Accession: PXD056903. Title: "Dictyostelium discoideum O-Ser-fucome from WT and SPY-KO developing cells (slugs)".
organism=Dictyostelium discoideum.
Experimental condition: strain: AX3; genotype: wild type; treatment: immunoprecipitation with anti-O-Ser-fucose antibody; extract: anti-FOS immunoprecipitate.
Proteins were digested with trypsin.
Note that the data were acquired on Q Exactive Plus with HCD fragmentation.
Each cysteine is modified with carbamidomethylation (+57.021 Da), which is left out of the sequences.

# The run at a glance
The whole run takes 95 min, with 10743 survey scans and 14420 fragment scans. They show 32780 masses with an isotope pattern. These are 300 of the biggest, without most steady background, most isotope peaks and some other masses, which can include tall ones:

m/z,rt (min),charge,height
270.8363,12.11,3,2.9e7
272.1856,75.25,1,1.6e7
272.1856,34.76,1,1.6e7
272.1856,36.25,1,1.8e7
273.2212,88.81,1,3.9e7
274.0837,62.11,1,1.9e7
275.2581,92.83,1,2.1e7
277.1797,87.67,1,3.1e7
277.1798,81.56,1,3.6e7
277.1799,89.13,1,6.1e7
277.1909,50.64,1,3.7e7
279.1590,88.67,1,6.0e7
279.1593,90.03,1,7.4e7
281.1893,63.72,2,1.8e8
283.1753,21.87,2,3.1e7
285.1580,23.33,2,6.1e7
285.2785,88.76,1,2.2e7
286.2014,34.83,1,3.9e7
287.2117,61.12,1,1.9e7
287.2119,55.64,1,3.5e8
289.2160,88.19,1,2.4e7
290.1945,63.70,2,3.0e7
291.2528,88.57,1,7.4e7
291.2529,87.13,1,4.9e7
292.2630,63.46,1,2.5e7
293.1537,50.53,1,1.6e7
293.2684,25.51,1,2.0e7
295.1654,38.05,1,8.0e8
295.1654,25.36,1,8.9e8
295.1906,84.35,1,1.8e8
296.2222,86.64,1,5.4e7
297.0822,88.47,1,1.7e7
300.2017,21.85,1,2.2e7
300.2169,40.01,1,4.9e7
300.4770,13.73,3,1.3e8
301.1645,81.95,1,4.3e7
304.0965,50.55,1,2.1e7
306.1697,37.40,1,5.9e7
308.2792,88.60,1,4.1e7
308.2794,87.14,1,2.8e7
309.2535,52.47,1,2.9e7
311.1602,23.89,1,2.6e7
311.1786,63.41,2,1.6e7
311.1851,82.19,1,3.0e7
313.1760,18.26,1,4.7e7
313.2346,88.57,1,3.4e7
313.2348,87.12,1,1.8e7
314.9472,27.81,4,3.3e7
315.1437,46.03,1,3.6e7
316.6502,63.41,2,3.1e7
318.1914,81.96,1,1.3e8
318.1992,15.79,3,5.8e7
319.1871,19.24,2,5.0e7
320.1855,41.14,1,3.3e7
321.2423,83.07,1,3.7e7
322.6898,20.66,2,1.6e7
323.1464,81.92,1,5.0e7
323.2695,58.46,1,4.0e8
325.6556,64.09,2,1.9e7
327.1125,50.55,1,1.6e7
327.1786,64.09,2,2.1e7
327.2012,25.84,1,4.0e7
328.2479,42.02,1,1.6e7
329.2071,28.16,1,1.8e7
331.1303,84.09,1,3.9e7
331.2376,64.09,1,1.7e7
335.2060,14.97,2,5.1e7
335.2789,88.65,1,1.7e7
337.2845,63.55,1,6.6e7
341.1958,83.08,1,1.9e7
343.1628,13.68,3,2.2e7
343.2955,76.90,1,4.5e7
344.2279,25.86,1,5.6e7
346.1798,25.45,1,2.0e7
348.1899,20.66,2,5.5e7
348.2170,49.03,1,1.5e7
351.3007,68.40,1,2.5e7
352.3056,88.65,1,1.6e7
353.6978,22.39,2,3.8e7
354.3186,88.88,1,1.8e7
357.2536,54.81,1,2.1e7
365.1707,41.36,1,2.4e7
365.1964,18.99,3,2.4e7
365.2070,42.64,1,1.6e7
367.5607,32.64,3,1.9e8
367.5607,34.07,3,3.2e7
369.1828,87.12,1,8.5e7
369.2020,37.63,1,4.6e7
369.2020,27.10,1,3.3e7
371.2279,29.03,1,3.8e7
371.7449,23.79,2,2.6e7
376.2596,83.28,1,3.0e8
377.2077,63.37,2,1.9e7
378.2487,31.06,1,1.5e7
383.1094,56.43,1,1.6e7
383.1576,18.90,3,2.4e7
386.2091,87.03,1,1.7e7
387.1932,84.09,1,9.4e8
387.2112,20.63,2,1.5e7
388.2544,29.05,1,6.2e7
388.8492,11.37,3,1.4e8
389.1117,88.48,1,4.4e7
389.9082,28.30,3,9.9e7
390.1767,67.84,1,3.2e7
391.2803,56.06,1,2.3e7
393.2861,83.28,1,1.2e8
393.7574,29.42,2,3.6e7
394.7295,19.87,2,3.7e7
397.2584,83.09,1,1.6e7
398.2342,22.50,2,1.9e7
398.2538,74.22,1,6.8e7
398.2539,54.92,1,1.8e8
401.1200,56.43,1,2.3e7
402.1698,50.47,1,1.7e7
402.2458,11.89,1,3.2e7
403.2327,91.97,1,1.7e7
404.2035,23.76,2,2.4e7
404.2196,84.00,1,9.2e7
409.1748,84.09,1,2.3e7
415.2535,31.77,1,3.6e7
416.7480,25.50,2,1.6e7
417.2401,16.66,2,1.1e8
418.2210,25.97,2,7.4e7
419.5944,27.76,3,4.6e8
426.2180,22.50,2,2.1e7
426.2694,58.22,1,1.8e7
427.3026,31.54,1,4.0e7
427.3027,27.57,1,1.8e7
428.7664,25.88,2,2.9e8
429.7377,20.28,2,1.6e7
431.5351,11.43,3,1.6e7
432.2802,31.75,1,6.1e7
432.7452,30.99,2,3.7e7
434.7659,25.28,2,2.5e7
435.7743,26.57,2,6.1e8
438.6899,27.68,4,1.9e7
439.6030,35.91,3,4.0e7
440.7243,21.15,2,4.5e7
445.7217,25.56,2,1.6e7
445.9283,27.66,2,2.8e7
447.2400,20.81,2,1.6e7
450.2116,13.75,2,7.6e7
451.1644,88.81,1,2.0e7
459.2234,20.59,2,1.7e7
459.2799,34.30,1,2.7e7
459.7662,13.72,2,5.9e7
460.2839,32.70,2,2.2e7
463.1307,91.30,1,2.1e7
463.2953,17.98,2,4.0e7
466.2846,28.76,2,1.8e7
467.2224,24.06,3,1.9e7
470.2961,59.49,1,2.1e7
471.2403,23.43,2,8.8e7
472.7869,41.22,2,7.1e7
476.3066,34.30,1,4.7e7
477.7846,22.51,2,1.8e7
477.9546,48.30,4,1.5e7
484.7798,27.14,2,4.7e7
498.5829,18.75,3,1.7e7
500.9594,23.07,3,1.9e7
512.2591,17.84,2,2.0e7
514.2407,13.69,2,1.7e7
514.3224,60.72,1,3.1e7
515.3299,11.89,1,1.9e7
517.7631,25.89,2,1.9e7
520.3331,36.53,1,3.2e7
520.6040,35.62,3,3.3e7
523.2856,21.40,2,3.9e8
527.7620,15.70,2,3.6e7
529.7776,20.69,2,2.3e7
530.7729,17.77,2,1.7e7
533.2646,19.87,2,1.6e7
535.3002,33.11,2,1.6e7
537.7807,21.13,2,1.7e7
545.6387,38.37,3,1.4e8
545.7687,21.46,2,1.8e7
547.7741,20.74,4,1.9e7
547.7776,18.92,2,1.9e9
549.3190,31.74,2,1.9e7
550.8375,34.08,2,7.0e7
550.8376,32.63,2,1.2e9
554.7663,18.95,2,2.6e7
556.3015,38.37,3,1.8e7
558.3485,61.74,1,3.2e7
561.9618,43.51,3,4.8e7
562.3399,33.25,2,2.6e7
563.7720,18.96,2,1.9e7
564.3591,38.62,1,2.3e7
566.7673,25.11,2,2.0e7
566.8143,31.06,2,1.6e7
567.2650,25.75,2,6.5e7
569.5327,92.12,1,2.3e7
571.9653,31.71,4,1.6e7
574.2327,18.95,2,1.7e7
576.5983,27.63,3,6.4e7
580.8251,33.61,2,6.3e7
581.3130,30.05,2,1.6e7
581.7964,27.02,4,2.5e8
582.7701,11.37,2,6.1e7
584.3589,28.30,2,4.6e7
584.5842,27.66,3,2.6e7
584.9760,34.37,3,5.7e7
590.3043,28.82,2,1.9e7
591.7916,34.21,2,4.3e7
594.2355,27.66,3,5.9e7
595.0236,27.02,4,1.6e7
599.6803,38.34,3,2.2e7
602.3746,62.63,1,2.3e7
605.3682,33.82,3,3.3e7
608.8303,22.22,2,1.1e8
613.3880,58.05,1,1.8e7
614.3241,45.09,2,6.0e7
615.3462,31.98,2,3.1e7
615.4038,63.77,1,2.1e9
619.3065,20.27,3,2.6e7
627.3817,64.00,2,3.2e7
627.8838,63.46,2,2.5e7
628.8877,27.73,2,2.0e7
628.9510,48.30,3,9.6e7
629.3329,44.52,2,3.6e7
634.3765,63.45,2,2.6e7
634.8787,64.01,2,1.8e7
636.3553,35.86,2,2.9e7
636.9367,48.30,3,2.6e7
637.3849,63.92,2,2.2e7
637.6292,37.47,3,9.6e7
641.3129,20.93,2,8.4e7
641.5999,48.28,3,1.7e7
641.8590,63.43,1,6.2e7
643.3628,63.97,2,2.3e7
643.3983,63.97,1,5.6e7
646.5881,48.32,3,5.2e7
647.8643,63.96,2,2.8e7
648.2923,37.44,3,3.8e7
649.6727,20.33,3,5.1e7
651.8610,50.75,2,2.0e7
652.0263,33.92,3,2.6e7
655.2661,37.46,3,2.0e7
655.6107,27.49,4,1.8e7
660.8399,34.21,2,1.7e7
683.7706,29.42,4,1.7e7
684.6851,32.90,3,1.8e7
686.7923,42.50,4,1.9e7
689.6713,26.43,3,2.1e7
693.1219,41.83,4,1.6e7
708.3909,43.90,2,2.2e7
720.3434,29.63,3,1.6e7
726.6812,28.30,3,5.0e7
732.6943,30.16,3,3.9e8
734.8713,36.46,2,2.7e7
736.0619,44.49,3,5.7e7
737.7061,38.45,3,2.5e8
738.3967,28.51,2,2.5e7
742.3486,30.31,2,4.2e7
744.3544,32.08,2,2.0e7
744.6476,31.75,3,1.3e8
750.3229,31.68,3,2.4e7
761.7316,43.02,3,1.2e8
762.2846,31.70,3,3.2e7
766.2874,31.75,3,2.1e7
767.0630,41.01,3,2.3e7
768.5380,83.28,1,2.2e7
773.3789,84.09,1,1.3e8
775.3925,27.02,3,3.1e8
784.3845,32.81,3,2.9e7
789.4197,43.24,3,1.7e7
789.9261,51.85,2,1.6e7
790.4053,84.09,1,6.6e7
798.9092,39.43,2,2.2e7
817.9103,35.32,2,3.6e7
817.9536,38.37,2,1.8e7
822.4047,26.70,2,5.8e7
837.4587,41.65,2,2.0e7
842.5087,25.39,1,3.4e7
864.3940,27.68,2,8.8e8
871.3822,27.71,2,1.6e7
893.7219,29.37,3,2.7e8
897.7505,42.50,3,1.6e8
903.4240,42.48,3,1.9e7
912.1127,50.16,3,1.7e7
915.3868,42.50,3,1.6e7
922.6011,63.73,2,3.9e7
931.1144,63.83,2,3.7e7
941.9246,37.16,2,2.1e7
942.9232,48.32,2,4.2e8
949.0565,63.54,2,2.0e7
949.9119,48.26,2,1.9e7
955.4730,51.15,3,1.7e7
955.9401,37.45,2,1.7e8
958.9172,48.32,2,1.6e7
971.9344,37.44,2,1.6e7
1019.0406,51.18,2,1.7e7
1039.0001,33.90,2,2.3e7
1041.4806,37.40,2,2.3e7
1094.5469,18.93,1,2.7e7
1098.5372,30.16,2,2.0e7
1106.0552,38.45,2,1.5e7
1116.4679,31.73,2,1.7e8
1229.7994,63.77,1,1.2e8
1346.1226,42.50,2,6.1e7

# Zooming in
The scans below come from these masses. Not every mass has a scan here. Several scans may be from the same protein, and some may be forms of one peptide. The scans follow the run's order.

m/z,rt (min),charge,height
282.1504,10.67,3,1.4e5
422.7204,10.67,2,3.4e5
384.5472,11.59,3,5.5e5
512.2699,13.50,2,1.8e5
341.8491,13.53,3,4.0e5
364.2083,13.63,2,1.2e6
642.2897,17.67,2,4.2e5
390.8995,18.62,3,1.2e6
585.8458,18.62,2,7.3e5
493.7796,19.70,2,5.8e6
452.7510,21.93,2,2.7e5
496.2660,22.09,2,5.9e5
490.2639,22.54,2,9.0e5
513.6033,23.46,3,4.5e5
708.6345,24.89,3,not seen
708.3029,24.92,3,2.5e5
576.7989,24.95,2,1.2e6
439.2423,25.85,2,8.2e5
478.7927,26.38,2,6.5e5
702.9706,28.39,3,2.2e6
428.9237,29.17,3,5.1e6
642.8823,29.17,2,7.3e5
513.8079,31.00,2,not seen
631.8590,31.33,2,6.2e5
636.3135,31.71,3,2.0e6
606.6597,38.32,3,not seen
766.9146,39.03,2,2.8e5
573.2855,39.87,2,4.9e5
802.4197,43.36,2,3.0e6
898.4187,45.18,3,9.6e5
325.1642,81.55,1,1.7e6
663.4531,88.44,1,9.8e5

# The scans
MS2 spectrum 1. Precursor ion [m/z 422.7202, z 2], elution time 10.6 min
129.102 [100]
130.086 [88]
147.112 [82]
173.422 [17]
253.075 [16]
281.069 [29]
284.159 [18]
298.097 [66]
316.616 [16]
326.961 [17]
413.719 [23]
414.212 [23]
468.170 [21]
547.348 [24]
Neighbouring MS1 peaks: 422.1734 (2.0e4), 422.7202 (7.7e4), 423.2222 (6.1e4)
Putative IDs:
#1 CHSTLVK (highly likely)
From: Ubiquitin-ribosomal protein eS31 fusion protein (ubqC, P14797)
Labelled peaks: y1 at 147.112, y5 at 547.348, b2 at 298.097, y1-H2O at 129.102, y1-NH3 at 130.086, b4-H2O at 468.170, parent-H2O²⁺ at 413.719, parent-NH3²⁺ at 414.212

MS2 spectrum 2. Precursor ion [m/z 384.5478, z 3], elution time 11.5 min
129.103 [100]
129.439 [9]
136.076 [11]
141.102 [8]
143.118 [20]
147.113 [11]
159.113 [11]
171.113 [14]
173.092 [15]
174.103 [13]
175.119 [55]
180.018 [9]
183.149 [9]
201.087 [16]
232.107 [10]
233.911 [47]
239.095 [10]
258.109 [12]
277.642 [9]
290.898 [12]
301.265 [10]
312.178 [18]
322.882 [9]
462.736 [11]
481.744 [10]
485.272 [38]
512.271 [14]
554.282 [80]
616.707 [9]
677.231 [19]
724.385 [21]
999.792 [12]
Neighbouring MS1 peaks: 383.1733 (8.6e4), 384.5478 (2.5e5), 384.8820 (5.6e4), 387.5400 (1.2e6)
Putative IDs:
#1 KVAEGLGNAHR (almost certain)
From: LIM domain-containing protein E (limE, O60952)
Labelled peaks: y1 at 175.119, y2 at 312.178, y5 at 554.282, y5²⁺ at 277.642, y7 at 724.385, y9²⁺ at 462.736, y10²⁺ at 512.271, b5 at 485.272, b3-H2O²⁺ at 141.102, int(AEG) at 258.109

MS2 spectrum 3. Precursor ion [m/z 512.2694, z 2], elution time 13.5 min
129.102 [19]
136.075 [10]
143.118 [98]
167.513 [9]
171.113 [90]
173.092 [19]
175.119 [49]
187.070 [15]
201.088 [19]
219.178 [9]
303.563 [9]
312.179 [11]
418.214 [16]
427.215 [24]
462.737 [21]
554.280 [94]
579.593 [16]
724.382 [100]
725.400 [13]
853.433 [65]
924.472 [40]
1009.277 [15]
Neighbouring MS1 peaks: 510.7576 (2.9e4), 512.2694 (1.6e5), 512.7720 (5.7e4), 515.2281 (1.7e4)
Against scan 2, this peptide measures about 128.10 Da lighter. Recurring here: that scan's y1, y2, y5, y7 and y9²⁺.
Putative IDs:
#1 VAEGLGNAHR (almost certain)
From: LIM domain-containing protein E (limE, O60952)
Labelled peaks: y1 at 175.119, y2 at 312.179, y5 at 554.280, y7 at 724.382, y8 at 853.433, y8²⁺ at 427.215, y9 at 924.472, y9²⁺ at 462.737, b2 at 171.113, y8-H2O²⁺ at 418.214, a2 at 143.118, int(AE-CO) at 173.092, int(EG) at 187.070, int(AE) at 201.088

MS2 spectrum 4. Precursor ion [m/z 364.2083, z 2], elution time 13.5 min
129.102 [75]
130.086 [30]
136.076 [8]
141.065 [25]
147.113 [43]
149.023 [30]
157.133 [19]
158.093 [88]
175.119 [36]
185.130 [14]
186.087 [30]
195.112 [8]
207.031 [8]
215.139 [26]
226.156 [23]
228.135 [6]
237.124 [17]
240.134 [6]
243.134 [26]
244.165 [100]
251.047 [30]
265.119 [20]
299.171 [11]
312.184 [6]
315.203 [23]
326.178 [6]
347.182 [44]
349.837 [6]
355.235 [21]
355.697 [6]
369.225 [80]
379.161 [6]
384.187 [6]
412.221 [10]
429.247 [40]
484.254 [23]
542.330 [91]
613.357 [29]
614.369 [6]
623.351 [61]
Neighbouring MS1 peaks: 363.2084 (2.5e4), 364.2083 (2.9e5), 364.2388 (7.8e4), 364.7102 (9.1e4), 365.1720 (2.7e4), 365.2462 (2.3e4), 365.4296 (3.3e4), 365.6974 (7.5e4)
Putative IDs:
#1 NALNAPK (almost certain)
From: LIM domain-containing protein E (limE, O60952) (or a close relative)
Labelled peaks: y1 at 147.113, y2 at 244.165, y3 at 315.203, y4 at 429.247, y5 at 542.330, b2 at 186.087, b3 at 299.171, b5 at 484.254, y1-H2O at 129.102, y1-NH3 at 130.086, y2-H2O at 226.156, y4-NH3 at 412.221, a2 at 158.093, parent-NH3²⁺ at 355.697, int(AL-CO) at 157.133, int(AL) at 185.130, int(LN) at 228.135

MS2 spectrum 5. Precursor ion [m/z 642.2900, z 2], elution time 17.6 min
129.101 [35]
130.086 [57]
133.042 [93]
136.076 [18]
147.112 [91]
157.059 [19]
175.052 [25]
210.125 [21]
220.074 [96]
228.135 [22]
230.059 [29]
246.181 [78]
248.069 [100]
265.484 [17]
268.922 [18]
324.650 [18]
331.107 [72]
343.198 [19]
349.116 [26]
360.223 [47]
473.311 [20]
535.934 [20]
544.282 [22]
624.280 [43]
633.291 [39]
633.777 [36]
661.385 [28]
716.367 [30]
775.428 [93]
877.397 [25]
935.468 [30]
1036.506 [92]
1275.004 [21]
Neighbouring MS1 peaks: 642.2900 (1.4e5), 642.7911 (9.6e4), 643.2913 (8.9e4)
Putative IDs:
#1 CSTCNSTLNVK (almost certain)
From: LIM domain-containing protein E (limE, O60952)
Labelled peaks: y1 at 147.112, y2 at 246.181, y3 at 360.223, y4 at 473.311, y6 at 661.385, y7 at 775.428, y9 at 1036.506, b2 at 248.069, b3 at 349.116, y1-H2O at 129.101, y1-NH3 at 130.086, y3-NH3 at 343.198, b2-H2O at 230.059, b3-H2O at 331.107, a1 at 133.042, a2 at 220.074, parent-NH3²⁺ at 633.777, int(LN) at 228.135

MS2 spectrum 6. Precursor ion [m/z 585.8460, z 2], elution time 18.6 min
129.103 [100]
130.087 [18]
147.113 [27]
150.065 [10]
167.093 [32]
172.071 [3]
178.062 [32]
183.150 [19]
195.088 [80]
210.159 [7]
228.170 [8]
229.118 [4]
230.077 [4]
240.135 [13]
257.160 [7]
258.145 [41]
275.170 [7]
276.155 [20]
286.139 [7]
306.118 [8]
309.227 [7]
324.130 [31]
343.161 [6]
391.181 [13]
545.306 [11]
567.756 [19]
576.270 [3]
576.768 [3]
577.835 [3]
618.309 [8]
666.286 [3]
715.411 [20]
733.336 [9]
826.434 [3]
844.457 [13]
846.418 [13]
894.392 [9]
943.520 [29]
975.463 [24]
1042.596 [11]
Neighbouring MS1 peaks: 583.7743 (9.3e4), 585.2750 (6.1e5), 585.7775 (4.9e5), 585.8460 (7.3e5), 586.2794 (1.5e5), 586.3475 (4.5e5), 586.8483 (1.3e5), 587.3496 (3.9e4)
Putative IDs:
#1 KVVEGLGNVQK (almost certain)
From: LIM domain-containing protein E (limE, O60952)
Labelled peaks: y1 at 147.113, y2 at 275.170, y5 at 545.306, y7 at 715.411, y8 at 844.457, y9 at 943.520, y10 at 1042.596, b2 at 228.170, b5²⁺ at 257.160, y1-H2O at 129.103, y1-NH3 at 130.087, y2-NH3 at 258.145, y8-H2O at 826.434, b2-H2O at 210.159, b3-H2O at 309.227, int(VEG) at 286.139
Likely also present: GHELDNLDEK, 2+, precursor 585.28. Ions: b2 at 195.088, y2 at 276.155, b3 at 324.130, y3 at 391.181, y5 at 618.309, b6 at 666.286, y6 at 733.336, y7 at 846.418, b8 at 894.392, y8 at 975.463

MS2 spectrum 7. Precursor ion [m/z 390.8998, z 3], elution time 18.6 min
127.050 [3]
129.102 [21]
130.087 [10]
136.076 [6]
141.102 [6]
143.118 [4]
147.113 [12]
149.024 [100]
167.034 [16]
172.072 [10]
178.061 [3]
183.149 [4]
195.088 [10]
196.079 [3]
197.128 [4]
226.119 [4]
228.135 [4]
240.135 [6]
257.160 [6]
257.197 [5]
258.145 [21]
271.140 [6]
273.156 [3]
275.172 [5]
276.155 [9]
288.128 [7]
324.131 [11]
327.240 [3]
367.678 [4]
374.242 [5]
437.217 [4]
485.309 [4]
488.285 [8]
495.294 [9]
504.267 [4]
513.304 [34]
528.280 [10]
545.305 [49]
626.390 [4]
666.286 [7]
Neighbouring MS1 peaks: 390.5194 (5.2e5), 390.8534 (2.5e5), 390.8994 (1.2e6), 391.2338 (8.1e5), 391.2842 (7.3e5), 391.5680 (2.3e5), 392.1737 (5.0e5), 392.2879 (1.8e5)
Same neutral mass as scan 6, at another charge and at about the same time. Recurring here: scan 6's y1, y2 and y5.
Putative IDs:
#1 KVVEGLGNVQK (almost certain)
From: LIM domain-containing protein E (limE, O60952)
Labelled peaks: y1 at 147.113, y2 at 275.172, y3 at 374.242, y4 at 488.285, y5 at 545.305, y5²⁺ at 273.156, b3 at 327.240, b5 at 513.304, b6 at 626.390, y1-H2O at 129.102, y1-NH3 at 130.087, y2-H2O at 257.160, y2-NH3 at 258.145, y5-NH3 at 528.280, b5-H2O at 495.294, a5 at 485.309, int(GLG) at 228.135, int(GNV) at 271.140
Likely also present: GHELDNLDEK, 3+, precursor 390.52. Ions: b2 at 195.088, y2 at 276.155, b3 at 324.131, b4 at 437.217, y4 at 504.267, b6 at 666.286

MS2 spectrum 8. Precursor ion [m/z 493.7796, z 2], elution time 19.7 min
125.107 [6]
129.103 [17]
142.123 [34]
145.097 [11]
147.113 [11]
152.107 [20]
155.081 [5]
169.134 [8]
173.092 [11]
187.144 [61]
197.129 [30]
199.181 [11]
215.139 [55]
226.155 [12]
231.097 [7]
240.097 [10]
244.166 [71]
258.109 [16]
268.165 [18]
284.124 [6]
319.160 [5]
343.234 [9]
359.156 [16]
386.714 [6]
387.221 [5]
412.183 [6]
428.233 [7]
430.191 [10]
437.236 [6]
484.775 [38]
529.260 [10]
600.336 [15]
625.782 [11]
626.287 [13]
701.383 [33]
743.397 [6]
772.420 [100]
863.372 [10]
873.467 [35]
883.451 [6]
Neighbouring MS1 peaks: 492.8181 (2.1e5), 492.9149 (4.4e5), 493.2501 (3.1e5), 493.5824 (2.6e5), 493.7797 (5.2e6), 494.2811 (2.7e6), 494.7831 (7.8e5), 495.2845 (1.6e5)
Putative IDs:
#1 LTATEQVPK (almost certain)
From: Probable H/ACA ribonucleoprotein complex subunit 1 (gar1, Q54XE6)
Labelled peaks: y1 at 147.113, y2 at 244.166, y3 at 343.234, y5 at 600.336, y6 at 701.383, y7 at 772.420, y7²⁺ at 386.714, y8 at 873.467, y8²⁺ at 437.236, b2 at 215.139, b4 at 387.221, b7 at 743.397, y1-H2O at 129.103, y2-H2O at 226.155, y8-H2O²⁺ at 428.233, b2-H2O at 197.129, b3-H2O at 268.165, a2 at 187.144, parent-H2O²⁺ at 484.775, int(TA-CO) at 145.097, int(TA-H2O) at 155.081, int(TA) at 173.092, int(TE) at 231.097, int(EQ-H2O) at 240.097, int(EQ) at 258.109, int(TEQ) at 359.156, int(ATEQ) at 430.191

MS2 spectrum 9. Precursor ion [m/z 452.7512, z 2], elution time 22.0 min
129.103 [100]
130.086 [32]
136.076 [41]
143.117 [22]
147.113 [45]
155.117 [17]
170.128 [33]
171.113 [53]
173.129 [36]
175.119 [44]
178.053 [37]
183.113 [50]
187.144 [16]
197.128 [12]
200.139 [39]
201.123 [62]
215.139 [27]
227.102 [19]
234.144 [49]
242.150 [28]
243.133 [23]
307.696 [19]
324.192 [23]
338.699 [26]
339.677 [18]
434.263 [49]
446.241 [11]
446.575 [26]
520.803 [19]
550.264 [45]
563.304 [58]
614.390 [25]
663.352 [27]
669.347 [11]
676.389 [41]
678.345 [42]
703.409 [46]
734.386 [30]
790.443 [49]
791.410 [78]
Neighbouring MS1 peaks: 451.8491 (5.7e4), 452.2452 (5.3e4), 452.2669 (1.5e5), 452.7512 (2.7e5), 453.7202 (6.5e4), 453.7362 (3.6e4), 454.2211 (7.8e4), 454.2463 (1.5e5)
Putative IDs:
#1 LGALMQGSK (almost certain)
From: Peroxisomal multifunctional enzyme A (mfeA, Q9NKW1)
Labelled peaks: y1 at 147.113, y2 at 234.144, y5 at 550.264, y6 at 663.352, y7 at 734.386, y8 at 791.410, b2 at 171.113, b3 at 242.150, y1-H2O at 129.103, y1-NH3 at 130.086, a2 at 143.117

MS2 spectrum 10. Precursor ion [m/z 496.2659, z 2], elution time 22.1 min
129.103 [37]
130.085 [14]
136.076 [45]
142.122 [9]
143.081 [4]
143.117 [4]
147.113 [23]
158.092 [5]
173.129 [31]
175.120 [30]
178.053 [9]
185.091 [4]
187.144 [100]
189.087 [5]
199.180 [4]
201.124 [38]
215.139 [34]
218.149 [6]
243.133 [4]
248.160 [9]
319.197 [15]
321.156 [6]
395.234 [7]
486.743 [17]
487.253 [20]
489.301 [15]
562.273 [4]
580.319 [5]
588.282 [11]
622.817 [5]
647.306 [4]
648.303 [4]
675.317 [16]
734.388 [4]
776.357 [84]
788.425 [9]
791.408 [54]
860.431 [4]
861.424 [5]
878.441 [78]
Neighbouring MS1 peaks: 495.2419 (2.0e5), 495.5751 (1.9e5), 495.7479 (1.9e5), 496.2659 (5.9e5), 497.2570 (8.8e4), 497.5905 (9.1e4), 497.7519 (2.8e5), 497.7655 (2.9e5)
Putative IDs:
#1 ISGNMGLATK (almost certain)
From: Peroxisomal multifunctional enzyme A (mfeA, Q9NKW1)
Labelled peaks: y1 at 147.113, y2 at 248.160, y3 at 319.197, y5 at 489.301, y7 at 734.388, y8 at 791.408, y9 at 878.441, b2 at 201.124, y1-H2O at 129.103, y1-NH3 at 130.085, y9-H2O at 860.431, a2 at 173.129

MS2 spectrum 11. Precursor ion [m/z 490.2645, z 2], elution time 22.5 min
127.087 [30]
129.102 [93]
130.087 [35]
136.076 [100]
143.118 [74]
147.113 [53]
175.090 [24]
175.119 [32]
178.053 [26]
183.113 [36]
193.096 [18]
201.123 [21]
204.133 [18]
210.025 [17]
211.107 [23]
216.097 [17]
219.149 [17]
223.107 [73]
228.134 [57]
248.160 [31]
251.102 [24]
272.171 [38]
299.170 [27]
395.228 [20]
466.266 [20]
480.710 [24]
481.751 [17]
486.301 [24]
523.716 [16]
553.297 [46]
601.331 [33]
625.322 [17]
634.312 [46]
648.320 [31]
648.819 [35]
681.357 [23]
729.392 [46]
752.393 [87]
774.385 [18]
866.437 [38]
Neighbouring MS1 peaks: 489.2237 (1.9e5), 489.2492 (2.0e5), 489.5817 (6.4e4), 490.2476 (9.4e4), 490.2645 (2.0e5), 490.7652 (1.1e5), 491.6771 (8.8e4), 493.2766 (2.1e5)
Putative IDs:
#1 LNAQSAFTK (almost certain)
From: Peroxisomal multifunctional enzyme A (mfeA, Q9NKW1)
Labelled peaks: y1 at 147.113, y2 at 248.160, y3 at 395.228, y4 at 466.266, y5 at 553.297, y6 at 681.357, y7 at 752.393, y8 at 866.437, b2 at 228.134, b3 at 299.170, y1-H2O at 129.102, y1-NH3 at 130.087, b2-NH3 at 211.107, parent-NH3²⁺ at 481.751

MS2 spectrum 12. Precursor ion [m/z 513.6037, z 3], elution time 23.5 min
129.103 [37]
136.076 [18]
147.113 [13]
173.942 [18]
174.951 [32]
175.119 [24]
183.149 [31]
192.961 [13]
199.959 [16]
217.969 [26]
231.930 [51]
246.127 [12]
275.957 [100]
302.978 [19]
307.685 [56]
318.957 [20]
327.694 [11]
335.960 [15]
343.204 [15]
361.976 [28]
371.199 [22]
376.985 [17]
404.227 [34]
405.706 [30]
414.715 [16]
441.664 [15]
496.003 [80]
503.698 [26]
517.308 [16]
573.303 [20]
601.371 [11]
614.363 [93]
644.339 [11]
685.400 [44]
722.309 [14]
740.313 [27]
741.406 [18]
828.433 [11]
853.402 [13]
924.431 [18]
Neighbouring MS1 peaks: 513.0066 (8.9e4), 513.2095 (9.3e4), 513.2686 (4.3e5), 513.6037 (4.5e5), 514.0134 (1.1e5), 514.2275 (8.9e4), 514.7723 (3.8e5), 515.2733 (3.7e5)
Putative IDs:
#1 NIHCNTIAPIAASR picked at isotope +1 (highly likely)
From: Peroxisomal multifunctional enzyme A (mfeA, Q9NKW1)
Labelled peaks: y1 at 175.119, y4 at 404.227, y5 at 517.308, y6 at 614.363, y6²⁺ at 307.685, y7 at 685.400, y7²⁺ at 343.204, b6 at 740.313, b7 at 853.402, b8 at 924.431, b6-H2O at 722.309

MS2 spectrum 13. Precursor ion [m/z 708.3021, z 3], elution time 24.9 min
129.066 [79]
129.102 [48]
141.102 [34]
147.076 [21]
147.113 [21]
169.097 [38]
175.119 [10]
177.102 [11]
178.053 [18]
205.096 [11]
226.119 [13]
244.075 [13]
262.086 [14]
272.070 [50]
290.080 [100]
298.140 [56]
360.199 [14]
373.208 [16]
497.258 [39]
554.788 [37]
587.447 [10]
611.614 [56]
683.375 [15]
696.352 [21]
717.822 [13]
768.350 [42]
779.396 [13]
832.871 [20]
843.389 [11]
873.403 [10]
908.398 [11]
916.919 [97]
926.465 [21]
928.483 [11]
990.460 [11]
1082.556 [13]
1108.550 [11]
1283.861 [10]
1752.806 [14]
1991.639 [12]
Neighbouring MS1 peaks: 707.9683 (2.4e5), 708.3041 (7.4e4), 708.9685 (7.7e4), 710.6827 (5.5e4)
Putative IDs:
#1 ECPAETCGAGVFM(+15.99)AQHANR picked at isotope +1 (almost certain)
From: Ubiquitin-ribosomal protein eS31 fusion protein (ubqC, P14797)
Labelled peaks: y1 at 175.119, y3 at 360.199, y4 at 497.258, y6 at 696.352, y7 at 843.389, y8 at 990.460, y13²⁺ at 717.822, y14²⁺ at 768.350, y15²⁺ at 832.871, y17²⁺ at 916.919, y17³⁺ at 611.614, b2 at 290.080, y8-CH4SO at 926.465, y17-NH3²⁺ at 908.398, b2-H2O at 272.070, a2 at 262.086, int(GA) at 129.066, int(PA-CO) at 141.102, int(PA) at 169.097, int(PAE) at 298.140

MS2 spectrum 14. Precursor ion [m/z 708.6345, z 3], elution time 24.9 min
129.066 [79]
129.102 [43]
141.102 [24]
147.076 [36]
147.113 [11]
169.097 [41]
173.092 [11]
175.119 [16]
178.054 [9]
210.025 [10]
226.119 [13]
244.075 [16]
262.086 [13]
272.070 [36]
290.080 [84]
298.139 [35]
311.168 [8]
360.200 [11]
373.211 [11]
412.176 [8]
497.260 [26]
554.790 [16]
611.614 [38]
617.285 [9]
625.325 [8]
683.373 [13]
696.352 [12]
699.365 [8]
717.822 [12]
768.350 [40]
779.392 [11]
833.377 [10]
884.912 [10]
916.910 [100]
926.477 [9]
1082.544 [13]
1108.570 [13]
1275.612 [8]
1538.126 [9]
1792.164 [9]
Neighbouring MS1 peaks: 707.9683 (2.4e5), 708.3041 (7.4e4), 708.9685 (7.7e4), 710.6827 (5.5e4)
Putative IDs:
#1 ECPAETCGAGVFM(+15.99)AQHANR picked at isotope +2 (highly likely)
From: Ubiquitin-ribosomal protein eS31 fusion protein (ubqC, P14797)
Labelled peaks: y1 at 175.119, y3 at 360.200, y4 at 497.260, y5 at 625.325, y6 at 696.352, y13²⁺ at 717.822, y14²⁺ at 768.350, y17²⁺ at 916.910, y17³⁺ at 611.614, b2 at 290.080, y7-CH4SO at 779.392, y10-CH4SO at 1082.544, y17-CH4SO²⁺ at 884.912, b2-H2O at 272.070, a2 at 262.086, int(GA) at 129.066, int(PA-CO) at 141.102, int(PA) at 169.097, int(PAE) at 298.139

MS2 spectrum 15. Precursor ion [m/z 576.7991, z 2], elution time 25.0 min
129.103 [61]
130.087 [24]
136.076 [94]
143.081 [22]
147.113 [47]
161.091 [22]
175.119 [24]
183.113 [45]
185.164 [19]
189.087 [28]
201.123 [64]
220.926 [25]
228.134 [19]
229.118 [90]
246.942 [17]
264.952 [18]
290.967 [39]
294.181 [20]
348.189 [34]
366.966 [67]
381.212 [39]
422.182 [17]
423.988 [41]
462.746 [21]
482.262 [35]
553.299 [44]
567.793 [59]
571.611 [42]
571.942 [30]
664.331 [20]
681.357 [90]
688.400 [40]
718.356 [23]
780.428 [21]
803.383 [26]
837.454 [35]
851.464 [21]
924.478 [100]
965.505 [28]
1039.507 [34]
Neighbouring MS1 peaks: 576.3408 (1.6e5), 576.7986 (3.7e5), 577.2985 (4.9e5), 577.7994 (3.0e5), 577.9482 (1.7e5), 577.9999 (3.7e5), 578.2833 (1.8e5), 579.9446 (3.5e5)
Putative IDs:
#1 LDSGVQATSFK (almost certain)
From: Probable H/ACA ribonucleoprotein complex subunit 1 (gar1, Q54XE6)
Labelled peaks: y1 at 147.113, y2 at 294.181, y3 at 381.212, y4 at 482.262, y5 at 553.299, y6 at 681.357, y7 at 780.428, y8 at 837.454, y9 at 924.478, y9²⁺ at 462.746, y10 at 1039.507, b2 at 229.118, y1-H2O at 129.103, y1-NH3 at 130.087, y6-NH3 at 664.331, a2 at 201.123, parent-H2O²⁺ at 567.793, int(VQ) at 228.134
Likely also present: STNYINISNK, 2+, precursor 577.30. Ions: b2 at 189.087, y3 at 348.189, y6 at 688.400, y7 at 851.464, y8 at 965.505

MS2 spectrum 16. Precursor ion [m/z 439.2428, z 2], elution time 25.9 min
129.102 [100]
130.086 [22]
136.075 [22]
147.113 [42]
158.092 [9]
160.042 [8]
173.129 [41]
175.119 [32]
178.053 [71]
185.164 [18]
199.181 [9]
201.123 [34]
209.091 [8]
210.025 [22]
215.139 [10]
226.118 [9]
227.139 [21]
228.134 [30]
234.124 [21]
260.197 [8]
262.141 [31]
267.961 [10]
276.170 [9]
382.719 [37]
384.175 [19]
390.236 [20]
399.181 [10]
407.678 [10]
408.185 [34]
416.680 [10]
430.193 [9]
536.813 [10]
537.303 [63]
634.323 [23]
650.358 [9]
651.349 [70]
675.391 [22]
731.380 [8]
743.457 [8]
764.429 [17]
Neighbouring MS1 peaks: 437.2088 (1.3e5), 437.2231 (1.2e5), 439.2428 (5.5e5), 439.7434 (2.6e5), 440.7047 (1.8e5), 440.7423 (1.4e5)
Putative IDs:
#1 (+42.01)-ALNFKDK (almost certain)
From: Peroxisomal multifunctional enzyme A (mfeA, Q9NKW1)
Labelled peaks: y1 at 147.113, y2 at 262.141, y3 at 390.236, y4 at 537.303, y5 at 651.349, y6 at 764.429, y6²⁺ at 382.719, b2 at 227.139, b6 at 731.380, y1-H2O at 129.102, y1-NH3 at 130.086, y5-NH3 at 634.323

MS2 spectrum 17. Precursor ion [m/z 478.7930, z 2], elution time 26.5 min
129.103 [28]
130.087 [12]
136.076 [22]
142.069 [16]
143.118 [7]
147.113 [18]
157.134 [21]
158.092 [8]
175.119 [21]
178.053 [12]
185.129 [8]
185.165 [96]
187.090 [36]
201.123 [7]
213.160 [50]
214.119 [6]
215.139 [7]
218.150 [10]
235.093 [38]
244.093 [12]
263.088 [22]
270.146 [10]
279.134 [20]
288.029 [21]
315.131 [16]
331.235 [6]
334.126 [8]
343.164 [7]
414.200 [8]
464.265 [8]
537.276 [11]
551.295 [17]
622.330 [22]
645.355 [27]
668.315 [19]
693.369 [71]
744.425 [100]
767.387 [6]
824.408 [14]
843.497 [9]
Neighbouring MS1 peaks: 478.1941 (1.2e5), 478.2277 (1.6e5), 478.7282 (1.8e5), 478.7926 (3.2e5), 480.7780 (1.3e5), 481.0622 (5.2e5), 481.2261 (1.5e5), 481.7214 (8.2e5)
Putative IDs:
#1 LVVNEALAK (almost certain)
From: RRM domain-containing protein (DDB_G0275027, Q86I71)
Labelled peaks: y1 at 147.113, y2 at 218.150, y3 at 331.235, y6 at 645.355, y7 at 744.425, y8 at 843.497, b2 at 213.160, y1-H2O at 129.103, y1-NH3 at 130.087, y2-NH3 at 201.123, a2 at 185.165, int(NEA) at 315.131, int(VNE) at 343.164, int(VNEA) at 414.200
Likely also present: MMAASAAFR, 2+, precursor 478.23. Ions: y1 at 175.119, b2 at 263.088, b3 at 334.126, y4 at 464.265, y5 at 551.295, y6 at 622.330, y7 at 693.369, y8 at 824.408

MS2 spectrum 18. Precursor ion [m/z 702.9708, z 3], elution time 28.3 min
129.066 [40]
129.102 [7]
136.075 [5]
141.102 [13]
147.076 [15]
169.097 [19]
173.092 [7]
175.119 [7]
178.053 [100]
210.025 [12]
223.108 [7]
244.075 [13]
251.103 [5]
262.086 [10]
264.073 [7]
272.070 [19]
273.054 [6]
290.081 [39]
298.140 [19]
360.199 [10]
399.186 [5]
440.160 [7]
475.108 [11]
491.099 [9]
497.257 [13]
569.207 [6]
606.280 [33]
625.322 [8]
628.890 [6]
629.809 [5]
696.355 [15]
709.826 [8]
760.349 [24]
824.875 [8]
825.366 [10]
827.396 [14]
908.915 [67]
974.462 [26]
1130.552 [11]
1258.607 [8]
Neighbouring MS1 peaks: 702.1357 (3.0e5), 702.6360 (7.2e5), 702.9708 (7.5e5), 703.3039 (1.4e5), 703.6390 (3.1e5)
Putative IDs:
#1 ECPAETCGAGVFMAQHANR picked at isotope +1 (almost certain)
From: Ubiquitin-ribosomal protein eS31 fusion protein (ubqC, P14797)
Labelled peaks: y1 at 175.119, y3 at 360.199, y4 at 497.257, y5 at 625.322, y6 at 696.355, y7 at 827.396, y8 at 974.462, y10 at 1130.552, y12 at 1258.607, y12²⁺ at 629.809, y13²⁺ at 709.826, y14²⁺ at 760.349, y15²⁺ at 824.875, y17²⁺ at 908.915, y17³⁺ at 606.280, b2 at 290.081, b2-H2O at 272.070, b4-H2O at 440.160, b5-H2O at 569.207, a2 at 262.086, int(GA) at 129.066, int(PA-CO) at 141.102, int(PA) at 169.097, int(PAE) at 298.140, int(PAET) at 399.186

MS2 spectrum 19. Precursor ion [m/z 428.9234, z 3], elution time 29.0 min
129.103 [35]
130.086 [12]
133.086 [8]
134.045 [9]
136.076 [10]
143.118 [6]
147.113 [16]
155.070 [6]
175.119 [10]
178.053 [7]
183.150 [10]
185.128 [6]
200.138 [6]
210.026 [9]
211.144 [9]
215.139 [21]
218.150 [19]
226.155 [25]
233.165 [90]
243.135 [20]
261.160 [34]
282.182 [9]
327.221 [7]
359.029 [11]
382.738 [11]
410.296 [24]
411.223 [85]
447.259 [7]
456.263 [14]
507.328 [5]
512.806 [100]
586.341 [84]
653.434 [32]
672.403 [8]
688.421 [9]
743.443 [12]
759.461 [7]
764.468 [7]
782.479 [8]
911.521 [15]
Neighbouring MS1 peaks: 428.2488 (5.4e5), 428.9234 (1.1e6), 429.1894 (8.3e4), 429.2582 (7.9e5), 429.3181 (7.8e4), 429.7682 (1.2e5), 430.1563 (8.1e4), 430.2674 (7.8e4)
Putative IDs:
#1 IFLEEPKPIAK (almost certain)
From: Probable H/ACA ribonucleoprotein complex subunit 1 (gar1, Q54XE6)
Labelled peaks: y1 at 147.113, y2 at 218.150, y6 at 653.434, y6²⁺ at 327.221, y7 at 782.479, y8 at 911.521, y8²⁺ at 456.263, y9²⁺ at 512.806, y10²⁺ at 586.341, b2 at 261.160, y1-H2O at 129.103, y1-NH3 at 130.086, y2-H2O at 200.138, y7-H2O at 764.468, y7-H2O²⁺ at 382.738, y8-H2O²⁺ at 447.259, a2 at 233.165, int(PI-CO) at 183.150, int(IA) at 185.128, int(PI) at 211.144, int(LE-CO) at 215.139, int(PK) at 226.155, int(LE) at 243.135, int(PIA) at 282.182, int(PKPIA) at 507.328

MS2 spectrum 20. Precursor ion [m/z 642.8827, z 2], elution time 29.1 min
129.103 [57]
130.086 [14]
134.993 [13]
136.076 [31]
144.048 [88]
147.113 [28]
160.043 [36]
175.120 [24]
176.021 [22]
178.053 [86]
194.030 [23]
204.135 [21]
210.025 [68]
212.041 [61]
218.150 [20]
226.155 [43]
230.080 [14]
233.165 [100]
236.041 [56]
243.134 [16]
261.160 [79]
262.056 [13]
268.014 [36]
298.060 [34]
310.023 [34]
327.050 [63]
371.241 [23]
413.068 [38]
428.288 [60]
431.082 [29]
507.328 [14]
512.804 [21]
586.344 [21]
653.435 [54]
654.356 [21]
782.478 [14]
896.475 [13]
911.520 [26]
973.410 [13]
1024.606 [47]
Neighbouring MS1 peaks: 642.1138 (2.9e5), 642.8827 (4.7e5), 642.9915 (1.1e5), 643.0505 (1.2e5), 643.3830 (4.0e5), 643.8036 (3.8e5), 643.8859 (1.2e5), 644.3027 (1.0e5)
Same neutral mass as scan 19, at another charge and at about the same time. The peaks in common include scan 19's b2, y1, y2, y6, y7, y8, y9²⁺ and y10²⁺.
Putative IDs:
#1 IFLEEPKPIAK (almost certain)
From: Probable H/ACA ribonucleoprotein complex subunit 1 (gar1, Q54XE6)
Labelled peaks: y1 at 147.113, y2 at 218.150, y4 at 428.288, y6 at 653.435, y7 at 782.478, y8 at 911.520, y9 at 1024.606, y9²⁺ at 512.804, y10²⁺ at 586.344, b2 at 261.160, y1-H2O at 129.103, y1-NH3 at 130.086, a2 at 233.165, int(PKPIA) at 507.328

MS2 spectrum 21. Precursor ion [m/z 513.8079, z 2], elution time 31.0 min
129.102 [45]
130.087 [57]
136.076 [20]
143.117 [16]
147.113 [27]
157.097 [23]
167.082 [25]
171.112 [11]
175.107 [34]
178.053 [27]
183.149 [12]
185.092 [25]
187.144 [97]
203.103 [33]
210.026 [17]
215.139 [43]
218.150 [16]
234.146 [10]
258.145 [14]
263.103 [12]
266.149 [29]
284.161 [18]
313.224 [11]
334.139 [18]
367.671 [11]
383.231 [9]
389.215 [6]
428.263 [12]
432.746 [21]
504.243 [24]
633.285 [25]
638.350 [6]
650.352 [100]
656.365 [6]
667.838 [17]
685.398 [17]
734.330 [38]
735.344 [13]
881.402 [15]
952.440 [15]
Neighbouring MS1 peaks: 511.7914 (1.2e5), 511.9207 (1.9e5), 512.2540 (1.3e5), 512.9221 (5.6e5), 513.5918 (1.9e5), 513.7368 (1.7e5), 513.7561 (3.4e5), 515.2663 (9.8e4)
Putative IDs: no confident match
Several fragments fit a peptide of similar m/z: TTPSVVAFTEDNQK, 3+, precursor 512.92. Ions: y1 at 147.113, b2 at 203.103, y3 at 389.215, y4 at 504.243, y5 at 633.285, b7 at 656.365, y6 at 734.330, y7 at 881.402, y8 at 952.440

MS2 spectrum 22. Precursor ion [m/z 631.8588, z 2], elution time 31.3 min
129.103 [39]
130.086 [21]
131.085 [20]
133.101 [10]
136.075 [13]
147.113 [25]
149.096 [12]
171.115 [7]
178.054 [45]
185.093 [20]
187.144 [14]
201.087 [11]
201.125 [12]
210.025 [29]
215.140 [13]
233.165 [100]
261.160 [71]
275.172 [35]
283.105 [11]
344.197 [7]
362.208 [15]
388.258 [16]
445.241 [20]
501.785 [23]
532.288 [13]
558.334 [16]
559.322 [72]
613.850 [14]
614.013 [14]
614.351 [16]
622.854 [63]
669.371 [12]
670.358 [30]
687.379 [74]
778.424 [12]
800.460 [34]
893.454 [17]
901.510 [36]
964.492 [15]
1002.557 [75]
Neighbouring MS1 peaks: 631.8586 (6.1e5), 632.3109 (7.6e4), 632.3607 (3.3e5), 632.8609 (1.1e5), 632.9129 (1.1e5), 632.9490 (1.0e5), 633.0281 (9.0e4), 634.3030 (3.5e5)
Putative IDs:
#1 IFTTIQGNIGAK (almost certain)
From: Peroxisomal multifunctional enzyme A (mfeA, Q9NKW1)
Labelled peaks: y1 at 147.113, y3 at 275.172, y4 at 388.258, y6 at 559.322, y7 at 687.379, y7²⁺ at 344.197, y8 at 800.460, y9 at 901.510, y10 at 1002.557, y10²⁺ at 501.785, b2 at 261.160, b3 at 362.208, y1-H2O at 129.103, y1-NH3 at 130.086, y2-NH3 at 201.125, y7-NH3 at 670.358, b4-H2O at 445.241, b5-H2O at 558.334, a2 at 233.165, parent-H2O²⁺ at 622.854, int(IG) at 171.115, int(TI-CO) at 187.144, int(TI) at 215.140

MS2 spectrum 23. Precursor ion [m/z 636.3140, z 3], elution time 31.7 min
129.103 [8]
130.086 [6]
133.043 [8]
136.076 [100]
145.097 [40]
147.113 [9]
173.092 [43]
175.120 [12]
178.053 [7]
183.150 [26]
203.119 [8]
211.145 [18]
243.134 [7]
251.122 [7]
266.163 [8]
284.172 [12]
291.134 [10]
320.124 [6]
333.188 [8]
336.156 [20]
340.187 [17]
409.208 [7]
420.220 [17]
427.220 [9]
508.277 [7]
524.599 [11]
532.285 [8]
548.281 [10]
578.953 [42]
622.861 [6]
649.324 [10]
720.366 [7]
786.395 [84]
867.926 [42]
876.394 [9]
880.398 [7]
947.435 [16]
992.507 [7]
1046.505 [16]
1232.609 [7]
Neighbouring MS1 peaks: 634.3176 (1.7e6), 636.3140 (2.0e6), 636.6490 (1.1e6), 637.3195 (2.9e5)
Putative IDs:
#1 TAYPLESVVANNNSYHK (almost certain)
From: LIM domain-containing protein E (limE, O60952)
Labelled peaks: y1 at 147.113, y2 at 284.172, y7 at 876.394, y8 at 947.435, y9 at 1046.505, y11 at 1232.609, y14²⁺ at 786.395, y14³⁺ at 524.599, y15²⁺ at 867.926, y15³⁺ at 578.953, b2 at 173.092, b3 at 336.156, y1-H2O at 129.103, y1-NH3 at 130.086, y2-H2O at 266.163, a2 at 145.097, int(PL-CO) at 183.150, int(PL) at 211.145, int(LE) at 243.134, int(PLE) at 340.187, int(PLES) at 427.220, immonium Y at 136.076

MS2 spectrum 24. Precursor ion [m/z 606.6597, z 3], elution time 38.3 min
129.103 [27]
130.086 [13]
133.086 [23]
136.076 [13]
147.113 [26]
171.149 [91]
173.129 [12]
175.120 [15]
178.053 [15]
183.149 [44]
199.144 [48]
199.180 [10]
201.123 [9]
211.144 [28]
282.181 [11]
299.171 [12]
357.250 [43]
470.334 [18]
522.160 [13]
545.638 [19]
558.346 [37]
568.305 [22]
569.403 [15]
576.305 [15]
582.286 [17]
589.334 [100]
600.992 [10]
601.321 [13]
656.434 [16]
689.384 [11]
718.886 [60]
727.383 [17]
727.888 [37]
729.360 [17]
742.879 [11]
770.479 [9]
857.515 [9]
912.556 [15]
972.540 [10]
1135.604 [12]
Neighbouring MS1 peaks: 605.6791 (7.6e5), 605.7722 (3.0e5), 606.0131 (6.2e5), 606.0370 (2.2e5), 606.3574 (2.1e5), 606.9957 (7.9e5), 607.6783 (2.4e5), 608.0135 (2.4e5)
Putative IDs:
#1 ENDKIFVDSNSVLPIK (almost certain)
From: Probable H/ACA ribonucleoprotein complex subunit 1 (gar1, Q54XE6)
Labelled peaks: y1 at 147.113, y3 at 357.250, y4 at 470.334, y5 at 569.403, y6 at 656.434, y7 at 770.479, y8 at 857.515, y9 at 972.540, y1-H2O at 129.103, y1-NH3 at 130.086, y11-NH3²⁺ at 601.321, b5-H2O at 582.286, b6-H2O at 729.360

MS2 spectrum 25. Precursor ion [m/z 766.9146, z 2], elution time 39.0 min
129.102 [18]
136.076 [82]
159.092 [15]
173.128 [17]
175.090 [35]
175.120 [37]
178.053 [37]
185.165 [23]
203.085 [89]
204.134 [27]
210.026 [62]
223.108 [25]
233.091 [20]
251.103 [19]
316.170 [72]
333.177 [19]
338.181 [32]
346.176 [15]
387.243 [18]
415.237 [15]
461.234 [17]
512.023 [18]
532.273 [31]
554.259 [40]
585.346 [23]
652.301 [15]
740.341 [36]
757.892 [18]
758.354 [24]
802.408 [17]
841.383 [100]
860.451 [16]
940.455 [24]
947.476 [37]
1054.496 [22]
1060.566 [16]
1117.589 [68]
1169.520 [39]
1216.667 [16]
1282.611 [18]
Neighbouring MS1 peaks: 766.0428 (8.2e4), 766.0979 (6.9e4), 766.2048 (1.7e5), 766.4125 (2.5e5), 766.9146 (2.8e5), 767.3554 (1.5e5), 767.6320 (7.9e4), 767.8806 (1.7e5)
Putative IDs:
#1 MALVGLSNTLAQEGK picked at isotope +1 (almost certain)
From: Peroxisomal multifunctional enzyme A (mfeA, Q9NKW1)
Labelled peaks: y2 at 204.134, y3 at 333.177, y4 at 461.234, y5 at 532.273, y8 at 860.451, y9 at 947.476, y10 at 1060.566, y11 at 1117.589, y12 at 1216.667, b2 at 203.085, b3 at 316.170, b4 at 415.237, b6 at 585.346, y1-H2O at 129.102, a2 at 175.090, a4 at 387.243, parent-NH3²⁺ at 757.892

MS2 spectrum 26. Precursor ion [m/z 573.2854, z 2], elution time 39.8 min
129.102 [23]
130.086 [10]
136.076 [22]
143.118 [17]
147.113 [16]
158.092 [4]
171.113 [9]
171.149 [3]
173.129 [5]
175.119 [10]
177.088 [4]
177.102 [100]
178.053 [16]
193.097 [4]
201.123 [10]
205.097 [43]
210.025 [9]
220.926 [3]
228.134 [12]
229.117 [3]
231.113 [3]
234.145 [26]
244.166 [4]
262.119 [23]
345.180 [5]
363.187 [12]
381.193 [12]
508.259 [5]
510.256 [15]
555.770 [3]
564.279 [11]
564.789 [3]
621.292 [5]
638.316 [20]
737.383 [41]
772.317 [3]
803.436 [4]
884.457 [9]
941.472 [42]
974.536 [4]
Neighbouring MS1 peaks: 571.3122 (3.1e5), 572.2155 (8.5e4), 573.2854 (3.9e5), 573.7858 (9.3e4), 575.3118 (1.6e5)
Putative IDs:
#1 GFGFVQFESK (almost certain)
From: RRM domain-containing protein (DDB_G0275027, Q86I71)
Labelled peaks: y1 at 147.113, y2 at 234.145, y3 at 363.187, y4 at 510.256, y5 at 638.316, y6 at 737.383, y7 at 884.457, y8 at 941.472, b2 at 205.097, b3 at 262.119, b5 at 508.259, y1-H2O at 129.102, y1-NH3 at 130.086, y3-H2O at 345.180, y5-NH3 at 621.292, a2 at 177.102, parent-H2O²⁺ at 564.279, int(VQ) at 228.134

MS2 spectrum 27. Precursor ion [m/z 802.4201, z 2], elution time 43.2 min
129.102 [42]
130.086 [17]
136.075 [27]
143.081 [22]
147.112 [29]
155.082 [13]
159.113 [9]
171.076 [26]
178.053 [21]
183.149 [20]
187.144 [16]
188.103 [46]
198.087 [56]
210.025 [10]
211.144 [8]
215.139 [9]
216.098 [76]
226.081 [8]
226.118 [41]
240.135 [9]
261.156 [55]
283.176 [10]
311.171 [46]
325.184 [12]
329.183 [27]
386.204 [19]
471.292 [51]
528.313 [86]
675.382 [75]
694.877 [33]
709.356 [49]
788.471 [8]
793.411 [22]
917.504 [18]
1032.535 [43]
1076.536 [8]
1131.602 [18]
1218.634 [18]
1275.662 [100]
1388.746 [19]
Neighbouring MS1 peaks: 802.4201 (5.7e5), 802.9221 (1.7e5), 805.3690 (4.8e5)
Putative IDs:
#1 NTIGSVDEIFGPINK (almost certain)
From: Probable H/ACA ribonucleoprotein complex subunit 1 (gar1, Q54XE6)
Labelled peaks: y1 at 147.112, y2 at 261.156, y4 at 471.292, y5 at 528.313, y6 at 675.382, y7 at 788.471, y8 at 917.504, y9 at 1032.535, y10 at 1131.602, y11 at 1218.634, y12 at 1275.662, y13 at 1388.746, y13²⁺ at 694.877, b2 at 216.098, b3 at 329.183, b4 at 386.204, b10 at 1076.536, y1-H2O at 129.102, y1-NH3 at 130.086, b2-H2O at 198.087, b3-H2O at 311.171, a2 at 188.103, parent-H2O²⁺ at 793.411, int(GP) at 155.082, int(PI-CO) at 183.149, int(TI-CO) at 187.144, int(PI) at 211.144, int(TI) at 215.139

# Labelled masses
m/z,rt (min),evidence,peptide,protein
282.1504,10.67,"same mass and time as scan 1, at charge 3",CHSTLVK,ubqC
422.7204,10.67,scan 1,CHSTLVK,ubqC
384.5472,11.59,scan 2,KVAEGLGNAHR,limE
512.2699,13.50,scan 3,VAEGLGNAHR,limE
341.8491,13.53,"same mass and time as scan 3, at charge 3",VAEGLGNAHR,limE
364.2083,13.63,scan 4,NALNAPK,limE (or a close relative)
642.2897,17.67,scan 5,CSTCNSTLNVK,limE
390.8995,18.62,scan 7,KVVEGLGNVQK,limE
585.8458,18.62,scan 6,KVVEGLGNVQK,limE
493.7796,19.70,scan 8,LTATEQVPK,gar1
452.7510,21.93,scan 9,LGALMQGSK,mfeA
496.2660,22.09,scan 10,ISGNMGLATK,mfeA
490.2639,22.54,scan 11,LNAQSAFTK,mfeA
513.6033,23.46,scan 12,NIHCNTIAPIAASR picked at isotope +1,mfeA
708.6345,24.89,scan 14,ECPAETCGAGVFM(+15.99)AQHANR picked at isotope +2,ubqC
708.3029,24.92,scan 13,ECPAETCGAGVFM(+15.99)AQHANR picked at isotope +1,ubqC
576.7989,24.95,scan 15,LDSGVQATSFK,gar1
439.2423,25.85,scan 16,(+42.01)-ALNFKDK,mfeA
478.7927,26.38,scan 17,LVVNEALAK,RRM domain-containing protein (Q86I71)
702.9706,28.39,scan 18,ECPAETCGAGVFMAQHANR picked at isotope +1,ubqC
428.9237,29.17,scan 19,IFLEEPKPIAK,gar1
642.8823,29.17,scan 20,IFLEEPKPIAK,gar1
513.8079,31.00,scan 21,no label,-
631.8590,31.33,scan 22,IFTTIQGNIGAK,mfeA
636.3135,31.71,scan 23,TAYPLESVVANNNSYHK,limE
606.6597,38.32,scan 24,ENDKIFVDSNSVLPIK,gar1
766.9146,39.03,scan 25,MALVGLSNTLAQEGK picked at isotope +1,mfeA
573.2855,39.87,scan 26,GFGFVQFESK,RRM domain-containing protein (Q86I71)
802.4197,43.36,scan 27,NTIGSVDEIFGPINK,gar1
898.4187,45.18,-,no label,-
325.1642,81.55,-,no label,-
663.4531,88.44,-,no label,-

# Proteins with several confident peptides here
- Scans 1, 13, 14 and 18: 2 peptides of Ubiquitin-ribosomal protein eS31 fusion protein (ubqC, P14797). These scans cover residues 121-139 and 145-151 of its 154 residues.
- Scans 2, 3, 4, 5, 6, 7 and 23: 6 peptides of LIM domain-containing protein E (limE, O60952). These scans cover residues 13-29, 34-44, 75-92 and 116-126 of its 199 residues. 1 of the peptides could also come from a close relative.
- Scans 8, 15, 19, 20, 24 and 27: 5 peptides of Probable H/ACA ribonucleoprotein complex subunit 1 (gar1, Q54XE6). These scans cover residues 80-88, 99-113 and 120-157 of its 230 residues.
- Scans 9, 10, 11, 12, 16, 22 and 25: 7 peptides of Peroxisomal multifunctional enzyme A (mfeA, Q9NKW1). These scans cover residues 2-8, 167-181, 184-197, 334-345, 409-417 and 422-440 of its 441 residues.
- Scans 17 and 26: 2 peptides of RRM domain-containing protein (DDB_G0275027, Q86I71). These scans cover residues 46-55 and 73-81 of its 91 residues.